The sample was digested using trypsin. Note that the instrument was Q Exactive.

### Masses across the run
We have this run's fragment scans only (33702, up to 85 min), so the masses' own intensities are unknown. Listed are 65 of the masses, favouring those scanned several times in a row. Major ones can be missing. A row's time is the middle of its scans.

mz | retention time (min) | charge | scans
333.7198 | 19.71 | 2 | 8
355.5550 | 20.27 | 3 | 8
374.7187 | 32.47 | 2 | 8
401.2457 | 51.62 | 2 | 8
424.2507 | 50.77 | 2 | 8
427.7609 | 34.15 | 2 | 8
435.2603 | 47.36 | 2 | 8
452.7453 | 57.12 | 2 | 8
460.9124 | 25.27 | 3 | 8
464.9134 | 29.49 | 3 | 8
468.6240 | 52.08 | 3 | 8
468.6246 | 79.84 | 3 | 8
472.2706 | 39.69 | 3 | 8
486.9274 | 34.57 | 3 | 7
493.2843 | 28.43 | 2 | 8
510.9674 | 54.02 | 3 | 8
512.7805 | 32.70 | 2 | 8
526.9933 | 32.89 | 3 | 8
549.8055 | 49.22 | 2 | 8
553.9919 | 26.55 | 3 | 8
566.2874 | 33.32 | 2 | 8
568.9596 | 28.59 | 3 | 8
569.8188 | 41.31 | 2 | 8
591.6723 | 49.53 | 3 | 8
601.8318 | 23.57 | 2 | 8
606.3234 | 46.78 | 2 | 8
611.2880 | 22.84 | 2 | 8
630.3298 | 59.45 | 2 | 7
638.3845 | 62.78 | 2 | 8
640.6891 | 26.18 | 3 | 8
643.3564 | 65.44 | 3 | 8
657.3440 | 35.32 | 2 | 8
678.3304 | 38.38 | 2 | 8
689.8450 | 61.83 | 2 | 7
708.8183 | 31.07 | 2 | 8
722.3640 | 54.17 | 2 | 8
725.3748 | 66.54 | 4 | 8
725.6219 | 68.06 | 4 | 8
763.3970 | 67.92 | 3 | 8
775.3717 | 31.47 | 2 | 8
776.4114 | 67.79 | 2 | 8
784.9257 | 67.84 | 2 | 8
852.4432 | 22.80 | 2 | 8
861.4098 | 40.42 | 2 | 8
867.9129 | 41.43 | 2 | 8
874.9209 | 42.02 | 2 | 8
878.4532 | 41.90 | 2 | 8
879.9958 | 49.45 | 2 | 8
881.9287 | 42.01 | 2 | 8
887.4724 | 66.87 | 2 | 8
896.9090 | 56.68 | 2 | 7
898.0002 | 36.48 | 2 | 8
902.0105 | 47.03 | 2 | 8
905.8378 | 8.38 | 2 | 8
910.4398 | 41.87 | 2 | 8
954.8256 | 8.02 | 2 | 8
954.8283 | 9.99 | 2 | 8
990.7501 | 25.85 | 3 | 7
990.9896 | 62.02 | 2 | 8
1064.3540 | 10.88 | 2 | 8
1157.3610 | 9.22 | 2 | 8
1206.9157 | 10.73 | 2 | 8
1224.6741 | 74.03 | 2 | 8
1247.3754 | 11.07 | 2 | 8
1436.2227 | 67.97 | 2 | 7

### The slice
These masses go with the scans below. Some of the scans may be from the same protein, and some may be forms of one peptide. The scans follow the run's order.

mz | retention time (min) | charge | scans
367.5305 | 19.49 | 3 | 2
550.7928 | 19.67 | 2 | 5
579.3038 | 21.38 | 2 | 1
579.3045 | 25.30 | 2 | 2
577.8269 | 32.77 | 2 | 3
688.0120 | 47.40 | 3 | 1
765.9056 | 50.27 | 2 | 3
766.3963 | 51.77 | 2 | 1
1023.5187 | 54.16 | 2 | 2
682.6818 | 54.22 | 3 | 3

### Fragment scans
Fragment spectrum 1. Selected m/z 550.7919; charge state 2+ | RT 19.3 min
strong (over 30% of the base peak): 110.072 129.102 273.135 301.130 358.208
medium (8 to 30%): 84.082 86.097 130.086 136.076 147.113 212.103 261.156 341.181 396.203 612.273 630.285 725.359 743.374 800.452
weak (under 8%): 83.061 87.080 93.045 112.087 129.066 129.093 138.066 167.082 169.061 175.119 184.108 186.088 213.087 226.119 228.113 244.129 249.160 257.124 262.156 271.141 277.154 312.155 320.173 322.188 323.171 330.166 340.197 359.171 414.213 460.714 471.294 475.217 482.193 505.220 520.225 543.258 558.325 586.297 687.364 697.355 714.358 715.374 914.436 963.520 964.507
Interpreted peaks: 147.11: y1 | 261.16: y2 | 358.21: y3 | 471.29: y4 | 558.33: y5 | 687.36: y6 | 800.45: y7 | 963.52: y8 | 301.13: b2 | 414.21: b3 | 543.26: b4 | 630.29: b5 | 743.37: b6 | 129.10: y1-H2O | 130.09: y1-NH3 | 244.13: y2-NH3 | 340.20: y3-H2O | 341.18: y3-NH3 | 396.20: b3-H2O | 612.27: b5-H2O | 725.36: b6-H2O | 273.14: a2 | 715.37: a6 | 184.11: int. PN-CO | 212.10: int. PN | 249.16: int. YL-CO | 277.15: int. YL | 312.16: int. LES-H2O | 330.17: int. LES | 84.08: immonium K-NH3 | 86.10: immonium L/I | 110.07: immonium H | 136.08: immonium Y
Interpretation: HYLESLPNK
Chance of being right: 0.99

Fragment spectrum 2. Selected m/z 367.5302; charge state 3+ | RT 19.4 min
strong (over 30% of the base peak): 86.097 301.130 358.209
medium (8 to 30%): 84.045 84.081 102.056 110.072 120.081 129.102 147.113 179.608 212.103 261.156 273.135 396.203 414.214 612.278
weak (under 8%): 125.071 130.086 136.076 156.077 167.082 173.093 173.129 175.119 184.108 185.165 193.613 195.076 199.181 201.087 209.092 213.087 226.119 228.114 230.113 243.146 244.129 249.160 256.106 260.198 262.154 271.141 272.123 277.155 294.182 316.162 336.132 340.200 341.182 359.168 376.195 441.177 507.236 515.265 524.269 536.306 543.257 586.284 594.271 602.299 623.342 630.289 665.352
Same neutral mass as scan 1, in a different charge state and at about the same time. Shared peaks include scan 1's b2, b3, b4, b5, y1, y2 and y3.
Interpreted peaks: 147.11: y1 | 261.16: y2 | 358.21: y3 | 179.61: y3^2 | 301.13: b2 | 414.21: b3 | 543.26: b4 | 630.29: b5 | 129.10: y1-H2O | 130.09: y1-NH3 | 243.15: y2-H2O | 244.13: y2-NH3 | 340.20: y3-H2O | 341.18: y3-NH3 | 396.20: b3-H2O | 612.28: b5-H2O | 273.14: a2 | 515.27: a4 | 184.11: int. PN-CO | 212.10: int. PN | 249.16: int. YL-CO | 277.16: int. YL | 84.05: immonium E-H2O | 84.08: immonium K-NH3 | 86.10: immonium L/I | 102.06: immonium E | 110.07: immonium H | 136.08: immonium Y
Interpretation: HYLESLPNK
Chance of being right: 0.99

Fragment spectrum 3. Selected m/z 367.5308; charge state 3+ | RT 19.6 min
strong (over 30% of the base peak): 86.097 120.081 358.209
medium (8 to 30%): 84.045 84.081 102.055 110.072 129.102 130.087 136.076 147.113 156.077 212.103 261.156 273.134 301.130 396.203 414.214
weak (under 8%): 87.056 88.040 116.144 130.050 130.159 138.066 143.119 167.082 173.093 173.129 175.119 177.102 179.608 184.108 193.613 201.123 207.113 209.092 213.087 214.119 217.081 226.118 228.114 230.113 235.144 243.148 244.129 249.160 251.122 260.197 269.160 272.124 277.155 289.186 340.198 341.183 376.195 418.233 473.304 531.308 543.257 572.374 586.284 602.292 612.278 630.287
Same neutral mass as scan 1, at another charge and at about the same time. The peaks in common include scan 1's b2, b3, b4, b5, y1, y2 and y3.
Interpreted peaks: 147.11: y1 | 261.16: y2 | 358.21: y3 | 179.61: y3^2 | 301.13: b2 | 414.21: b3 | 543.26: b4 | 630.29: b5 | 129.10: y1-H2O | 130.09: y1-NH3 | 244.13: y2-NH3 | 340.20: y3-H2O | 341.18: y3-NH3 | 396.20: b3-H2O | 612.28: b5-H2O | 273.13: a2 | 602.29: a5 | 173.13: int. SL-CO | 184.11: int. PN-CO | 201.12: int. SL | 212.10: int. PN | 217.08: int. ES | 249.16: int. YL-CO | 277.16: int. YL | 84.05: immonium E-H2O | 84.08: immonium K-NH3 | 86.10: immonium L/I | 87.06: immonium N | 102.06: immonium E | 110.07: immonium H | 136.08: immonium Y
Interpretation: HYLESLPNK
Chance of being right: 0.99

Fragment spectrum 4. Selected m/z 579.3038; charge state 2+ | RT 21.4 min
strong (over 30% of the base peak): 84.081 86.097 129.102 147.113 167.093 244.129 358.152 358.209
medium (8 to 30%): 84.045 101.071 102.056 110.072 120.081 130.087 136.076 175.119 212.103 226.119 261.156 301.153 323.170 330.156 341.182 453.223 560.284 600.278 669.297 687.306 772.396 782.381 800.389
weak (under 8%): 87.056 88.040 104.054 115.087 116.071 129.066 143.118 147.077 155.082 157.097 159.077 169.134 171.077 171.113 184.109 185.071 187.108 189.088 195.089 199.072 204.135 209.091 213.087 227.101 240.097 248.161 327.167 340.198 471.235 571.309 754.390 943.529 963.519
Relative to scan 3, the neutral mass is about 57.02 Da heavier. Shared peaks include scan 3's y1, y2 and y3. Moved by the same mass: scan 3's b2 to 358.15, b3 to 471.24, b4 to 600.28, b5 to 687.31.
Interpreted peaks: 147.11: y1 | 261.16: y2 | 358.21: y3 | 963.52: y8 | 195.09: b1 | 358.15: b2 | 471.24: b3 | 600.28: b4 | 687.31: b5 | 800.39: b6 | 129.10: y1-H2O | 130.09: y1-NH3 | 244.13: y2-NH3 | 340.20: y3-H2O | 341.18: y3-NH3 | 453.22: b3-H2O | 669.30: b5-H2O | 782.38: b6-H2O | 167.09: a1 | 330.16: a2 | 772.40: a6 | 184.11: int. PN-CO | 212.10: int. PN | 84.05: immonium E-H2O | 84.08: immonium K-NH3 | 86.10: immonium L/I | 87.06: immonium N | 102.06: immonium E | 110.07: immonium H | 136.08: immonium Y
Interpretation: [Carbamidomethyl]-HYLESLPNK
Chance of being right: 0.80
Other candidates: H[Carbamidomethyl]YLESLPNK - 0.10

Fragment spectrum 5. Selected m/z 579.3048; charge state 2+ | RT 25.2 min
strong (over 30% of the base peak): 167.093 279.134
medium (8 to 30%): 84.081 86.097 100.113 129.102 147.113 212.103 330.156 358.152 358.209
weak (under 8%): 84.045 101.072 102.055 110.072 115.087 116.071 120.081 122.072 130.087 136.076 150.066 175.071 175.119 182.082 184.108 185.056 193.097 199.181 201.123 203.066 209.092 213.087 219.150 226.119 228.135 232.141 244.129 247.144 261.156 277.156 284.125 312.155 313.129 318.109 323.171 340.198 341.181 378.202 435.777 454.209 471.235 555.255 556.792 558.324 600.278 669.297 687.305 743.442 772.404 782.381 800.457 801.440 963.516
Against scan 3, this peptide measures about 57.02 Da heavier. Shared peaks include scan 3's y1, y2 and y3. Moved by the same mass: scan 3's b2 to 358.15, b3 to 471.24, b4 to 600.28, b5 to 687.31.
Interpreted peaks: 147.11: y1 | 261.16: y2 | 358.21: y3 | 558.32: y5 | 800.46: y7 | 963.52: y8 | 358.15: b2 | 471.24: b3 | 600.28: b4 | 687.31: b5 | 129.10: y1-H2O | 130.09: y1-NH3 | 244.13: y2-NH3 | 340.20: y3-H2O | 341.18: y3-NH3 | 669.30: b5-H2O | 782.38: b6-H2O | 167.09: a1 | 330.16: a2 | 184.11: int. PN-CO | 201.12: int. SL | 212.10: int. PN | 277.16: int. YL | 84.05: immonium E-H2O | 84.08: immonium K-NH3 | 86.10: immonium L/I | 102.06: immonium E | 110.07: immonium H | 136.08: immonium Y
Interpretation: [Carbamidomethyl]-HYLESLPNK
Chance of being right: 0.85
Other candidates: anything else - 0.15

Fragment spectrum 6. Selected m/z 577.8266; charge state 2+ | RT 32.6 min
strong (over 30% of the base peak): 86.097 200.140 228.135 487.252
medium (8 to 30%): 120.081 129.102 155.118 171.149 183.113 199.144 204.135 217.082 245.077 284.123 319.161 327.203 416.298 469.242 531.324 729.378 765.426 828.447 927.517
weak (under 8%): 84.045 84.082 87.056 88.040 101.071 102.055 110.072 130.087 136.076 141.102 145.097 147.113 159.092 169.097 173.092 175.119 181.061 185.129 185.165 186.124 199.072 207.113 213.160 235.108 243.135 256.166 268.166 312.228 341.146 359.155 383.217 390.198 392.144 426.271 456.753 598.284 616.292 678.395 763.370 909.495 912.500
Interpreted peaks: 147.11: y1 | 204.14: y2 | 319.16: y3 | 390.20: y4 | 487.25: y5 | 616.29: y6 | 729.38: y7 | 828.45: y8 | 927.52: y9 | 228.14: b2 | 327.20: b3 | 426.27: b4 | 129.10: y1-H2O | 130.09: y1-NH3 | 186.12: y2-H2O | 598.28: y6-H2O | 87.06: a1 | 200.14: a2 | 141.10: int. PA-CO | 169.10: int. PA | 171.15: int. VV-CO | 185.17: int. IV-CO | 199.14: int. VV | 213.16: int. IV | 243.14: int. LE | 284.12: int. PAN[Deamidated] | 312.23: int. IVV | 341.15: int. PAN[Deamidated]G | 84.05: immonium E-H2O | 84.08: immonium K-NH3 | 86.10: immonium L/I | 102.06: immonium E
Interpretation: NIVVLEPAN[Deamidated]GK
Chance of being right: 0.99

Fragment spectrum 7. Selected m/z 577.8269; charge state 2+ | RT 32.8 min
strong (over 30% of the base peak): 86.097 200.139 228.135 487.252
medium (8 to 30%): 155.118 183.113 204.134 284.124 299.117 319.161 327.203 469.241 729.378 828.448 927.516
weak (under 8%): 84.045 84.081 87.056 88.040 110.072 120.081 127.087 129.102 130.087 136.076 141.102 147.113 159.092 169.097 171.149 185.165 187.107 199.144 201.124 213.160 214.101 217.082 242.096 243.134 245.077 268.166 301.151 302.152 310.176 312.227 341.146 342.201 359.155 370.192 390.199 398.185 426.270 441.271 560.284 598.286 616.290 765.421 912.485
The same precursor as scan 6 and at about the same time. Shared peaks include that scan's y2, y3, y4, y5, y6, y7, y8 and y9.
Interpreted peaks: 147.11: y1 | 204.13: y2 | 319.16: y3 | 390.20: y4 | 487.25: y5 | 616.29: y6 | 729.38: y7 | 828.45: y8 | 927.52: y9 | 228.14: b2 | 327.20: b3 | 426.27: b4 | 129.10: y1-H2O | 130.09: y1-NH3 | 187.11: y2-NH3 | 301.15: y3-H2O | 598.29: y6-H2O | 310.18: b3-NH3 | 87.06: a1 | 200.14: a2 | 141.10: int. PA-CO | 169.10: int. PA | 171.15: int. VV-CO | 185.17: int. IV-CO | 199.14: int. VV | 213.16: int. IV | 243.13: int. LE | 284.12: int. PAN[Deamidated] | 312.23: int. IVV | 341.15: int. PAN[Deamidated]G | 342.20: int. VLE | 441.27: int. VVLE | 84.05: immonium E-H2O | 84.08: immonium K-NH3 | 86.10: immonium L/I
Interpretation: NIVVLEPAN[Deamidated]GK
Chance of being right: 0.99

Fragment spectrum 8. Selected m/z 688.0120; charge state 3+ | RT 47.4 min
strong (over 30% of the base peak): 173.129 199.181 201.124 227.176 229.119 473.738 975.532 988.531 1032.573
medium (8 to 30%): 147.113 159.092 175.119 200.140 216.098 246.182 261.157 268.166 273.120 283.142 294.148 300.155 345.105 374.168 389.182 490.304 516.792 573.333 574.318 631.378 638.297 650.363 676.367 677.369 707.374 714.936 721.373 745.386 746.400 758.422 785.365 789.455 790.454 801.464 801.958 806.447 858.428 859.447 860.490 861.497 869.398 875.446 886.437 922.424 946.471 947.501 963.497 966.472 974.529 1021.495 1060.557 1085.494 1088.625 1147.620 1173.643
Interpreted peaks: 147.11: y1 | 294.15: y2 | 638.30: y5 | 785.37: y6 | 922.42: y7 | 1085.49: y8 | 227.18: b2 | 721.37: y6-CH4SO | 858.43: y7-CH4SO | 1021.50: y8-CH4SO | 199.18: a2
Interpretation: LLSSQATYLYHFAC[Carbamidomethyl]LM[Oxidation]K
Chance of being right: 0.90

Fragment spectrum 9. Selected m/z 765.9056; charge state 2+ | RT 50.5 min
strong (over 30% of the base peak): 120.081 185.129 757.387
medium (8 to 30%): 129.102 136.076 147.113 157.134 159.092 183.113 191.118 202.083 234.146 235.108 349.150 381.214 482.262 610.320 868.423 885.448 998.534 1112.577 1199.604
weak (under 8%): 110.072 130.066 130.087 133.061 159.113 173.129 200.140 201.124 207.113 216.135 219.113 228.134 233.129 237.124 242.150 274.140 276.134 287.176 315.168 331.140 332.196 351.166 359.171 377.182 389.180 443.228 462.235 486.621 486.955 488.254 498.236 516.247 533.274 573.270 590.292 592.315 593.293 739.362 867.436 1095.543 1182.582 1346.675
Interpreted peaks: 147.11: y1 | 234.15: y2 | 381.21: y3 | 482.26: y4 | 610.32: y5 | 757.39: y6 | 885.45: y7 | 443.23: y7^2 | 998.53: y8 | 1112.58: y9 | 1199.60: y10 | 1346.68: y11 | 185.13: b2 | 332.20: b3 | 533.27: b5 | 129.10: y1-H2O | 130.09: y1-NH3 | 216.14: y2-H2O | 592.32: y5-H2O | 593.29: y5-NH3 | 867.44: y7-H2O | 868.42: y7-NH3 | 1095.54: y9-NH3 | 1182.58: y10-NH3 | 516.25: b5-NH3 | 157.13: a2 | 191.12: int. AF-CO | 200.14: int. NL-CO | 202.08: int. SN | 207.11: int. FS-CO | 219.11: int. AF | 228.13: int. NL | 235.11: int. FS | 242.15: int. LQ | 276.13: int. QF | 315.17: int. SNL | 331.14: int. FSN-H2O | 349.15: int. FSN | 359.17: int. FQT-H2O | 377.18: int. FQT | 462.24: int. FSNL | 120.08: immonium F
Interpretation: LAFSNLQFQTFSK
Chance of being right: 0.99

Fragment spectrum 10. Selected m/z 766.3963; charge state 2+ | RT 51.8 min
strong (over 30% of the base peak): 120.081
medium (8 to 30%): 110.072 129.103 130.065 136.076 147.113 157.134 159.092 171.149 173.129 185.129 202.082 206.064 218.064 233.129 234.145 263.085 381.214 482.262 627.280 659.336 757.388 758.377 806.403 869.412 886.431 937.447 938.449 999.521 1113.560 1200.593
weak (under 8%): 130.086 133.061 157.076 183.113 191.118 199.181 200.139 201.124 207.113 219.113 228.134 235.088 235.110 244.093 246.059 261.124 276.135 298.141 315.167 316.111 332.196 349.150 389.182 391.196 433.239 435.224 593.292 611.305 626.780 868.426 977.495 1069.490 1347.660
Relative to scan 9, this peptide measures about 0.98 Da heavier. Recurring here: scan 9's b2, b3, y1, y2, y3 and y4. Shifted by that mass: that scan's y5 to 611.31, y6 to 758.38, y7 to 886.43, y8 to 999.52, y9 to 1113.56.
Interpreted peaks: 147.11: y1 | 234.15: y2 | 381.21: y3 | 482.26: y4 | 611.31: y5 | 758.38: y6 | 886.43: y7 | 999.52: y8 | 1113.56: y9 | 1200.59: y10 | 1347.66: y11 | 185.13: b2 | 332.20: b3 | 129.10: y1-H2O | 130.09: y1-NH3 | 593.29: y5-H2O | 868.43: y7-H2O | 869.41: y7-NH3 | 157.13: a2 | 757.39: prec-H2O^2 | 191.12: int. AF-CO | 200.14: int. NL-CO | 202.08: int. SN | 207.11: int. FS-CO | 219.11: int. AF | 228.13: int. NL | 235.11: int. FS | 276.14: int. QF | 315.17: int. SNL | 349.15: int. FSN | 120.08: immonium F
Interpretation: LAFSNLQFQ[Deamidated]TFSK
Chance of being right: 0.95

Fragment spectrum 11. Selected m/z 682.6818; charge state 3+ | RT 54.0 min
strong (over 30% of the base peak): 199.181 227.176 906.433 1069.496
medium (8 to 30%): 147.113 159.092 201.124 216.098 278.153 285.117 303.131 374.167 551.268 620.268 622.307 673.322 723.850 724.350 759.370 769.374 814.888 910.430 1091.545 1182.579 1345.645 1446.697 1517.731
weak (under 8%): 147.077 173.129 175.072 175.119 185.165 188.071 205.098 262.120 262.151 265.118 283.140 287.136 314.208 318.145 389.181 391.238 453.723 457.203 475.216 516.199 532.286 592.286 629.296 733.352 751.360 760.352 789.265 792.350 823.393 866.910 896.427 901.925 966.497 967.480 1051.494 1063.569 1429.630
Against scan 8, this peptide measures about 15.99 Da lighter. The peaks in common include that scan's b2 and y1. Shifted by that mass: scan 8's y2 to 278.15, y5 to 622.31, y6 to 769.37, y7 to 906.43, y8 to 1069.50.
Interpreted peaks: 147.11: y1 | 278.15: y2 | 391.24: y3 | 551.27: y4 | 622.31: y5 | 769.37: y6 | 906.43: y7 | 453.72: y7^2 | 1069.50: y8 | 1182.58: y9 | 1345.65: y10 | 673.32: y10^2 | 1446.70: y11 | 723.85: y11^2 | 1517.73: y12 | 759.37: y12^2 | 823.39: y13^2 | 866.91: y14^2 | 910.43: y15^2 | 227.18: b2 | 314.21: b3 | 814.89: y13-NH3^2 | 901.93: y15-NH3^2 | 199.18: a2 | 147.08: int. SS-CO | 173.13: int. LS-CO | 175.07: int. SS | 201.12: int. LS | 216.10: int. SQ | 265.12: int. TY | 287.14: int. SQA | 303.13: int. SSQ | 374.17: int. SSQA | 516.20: int. HFAC[Carbamidomethyl] | 724.35: y11^2+i
Interpretation: LLSSQATYLYHFAC[Carbamidomethyl]LMK
Chance of being right: 0.99

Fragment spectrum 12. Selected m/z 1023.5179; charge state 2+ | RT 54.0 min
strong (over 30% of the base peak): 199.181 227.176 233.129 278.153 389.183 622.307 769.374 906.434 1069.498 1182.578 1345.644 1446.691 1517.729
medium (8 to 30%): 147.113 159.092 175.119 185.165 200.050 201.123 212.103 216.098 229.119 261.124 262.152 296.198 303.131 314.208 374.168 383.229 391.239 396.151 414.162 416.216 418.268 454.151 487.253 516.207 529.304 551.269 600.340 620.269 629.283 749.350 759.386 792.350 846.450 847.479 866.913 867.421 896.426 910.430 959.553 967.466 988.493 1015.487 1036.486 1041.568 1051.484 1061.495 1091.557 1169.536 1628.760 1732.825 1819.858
Same neutral mass as scan 11, in a different charge state and at about the same time. Shared peaks include scan 11's y7, y8, y9, y10, y11, y12, y14^2 and y15^2.
Interpreted peaks: 147.11: y1 | 278.15: y2 | 391.24: y3 | 551.27: y4 | 622.31: y5 | 769.37: y6 | 906.43: y7 | 1069.50: y8 | 1182.58: y9 | 1345.64: y10 | 1446.69: y11 | 1517.73: y12 | 1732.83: y14 | 866.91: y14^2 | 1819.86: y15 | 910.43: y15^2 | 227.18: b2 | 314.21: b3 | 529.30: b5 | 600.34: b6 | 261.12: y2-NH3 | 1628.76: y13-NH3 | 296.20: b3-H2O | 383.23: b4-H2O | 199.18: a2 | 201.12: int. LS | 216.10: int. SQ | 303.13: int. SSQ | 374.17: int. SSQA | 416.22: int. LSSQ | 516.21: int. HFAC[Carbamidomethyl] | 867.42: y14^2+i
Interpretation: LLSSQATYLYHFAC[Carbamidomethyl]LMK
Chance of being right: 0.99

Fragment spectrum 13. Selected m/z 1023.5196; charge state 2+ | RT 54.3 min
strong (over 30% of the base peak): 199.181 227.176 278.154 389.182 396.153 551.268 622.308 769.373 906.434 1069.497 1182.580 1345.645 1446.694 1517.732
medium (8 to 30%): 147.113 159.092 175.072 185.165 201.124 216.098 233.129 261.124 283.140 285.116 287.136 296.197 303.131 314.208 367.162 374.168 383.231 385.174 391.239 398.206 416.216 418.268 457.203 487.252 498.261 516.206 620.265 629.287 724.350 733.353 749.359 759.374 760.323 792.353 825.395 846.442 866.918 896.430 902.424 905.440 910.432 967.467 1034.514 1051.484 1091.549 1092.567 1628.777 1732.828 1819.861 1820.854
Same neutral mass as scan 11, at another charge and at about the same time. The peaks in common include that scan's y8, y9, y10, y11, y12, y12^2, y14^2 and y15^2.
Interpreted peaks: 147.11: y1 | 278.15: y2 | 391.24: y3 | 551.27: y4 | 622.31: y5 | 769.37: y6 | 906.43: y7 | 1069.50: y8 | 1182.58: y9 | 1345.65: y10 | 1446.69: y11 | 1517.73: y12 | 759.37: y12^2 | 1732.83: y14 | 866.92: y14^2 | 1819.86: y15 | 910.43: y15^2 | 227.18: b2 | 314.21: b3 | 261.12: y2-NH3 | 1628.78: y13-NH3 | 296.20: b3-H2O | 383.23: b4-H2O | 846.44: b8-H2O | 199.18: a2 | 175.07: int. SS | 201.12: int. LS | 216.10: int. SQ | 287.14: int. SQA | 303.13: int. SSQ | 374.17: int. SSQA | 416.22: int. LSSQ | 516.21: int. HFAC[Carbamidomethyl] | 1820.85: y15+i
Interpretation: LLSSQATYLYHFAC[Carbamidomethyl]LMK
Chance of being right: 0.99

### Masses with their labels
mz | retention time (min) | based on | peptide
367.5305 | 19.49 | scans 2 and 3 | HYLESLPNK
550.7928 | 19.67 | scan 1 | HYLESLPNK
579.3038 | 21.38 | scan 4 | [Carbamidomethyl]-HYLESLPNK (site uncertain)
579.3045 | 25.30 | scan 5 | [Carbamidomethyl]-HYLESLPNK
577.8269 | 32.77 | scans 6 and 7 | NIVVLEPAN[Deamidated]GK
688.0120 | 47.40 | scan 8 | LLSSQATYLYHFAC[Carbamidomethyl]LM[Oxidation]K
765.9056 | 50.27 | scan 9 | LAFSNLQFQTFSK
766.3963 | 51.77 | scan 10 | LAFSNLQFQ[Deamidated]TFSK
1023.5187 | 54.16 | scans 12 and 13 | LLSSQATYLYHFAC[Carbamidomethyl]LMK
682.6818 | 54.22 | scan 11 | LLSSQATYLYHFAC[Carbamidomethyl]LMK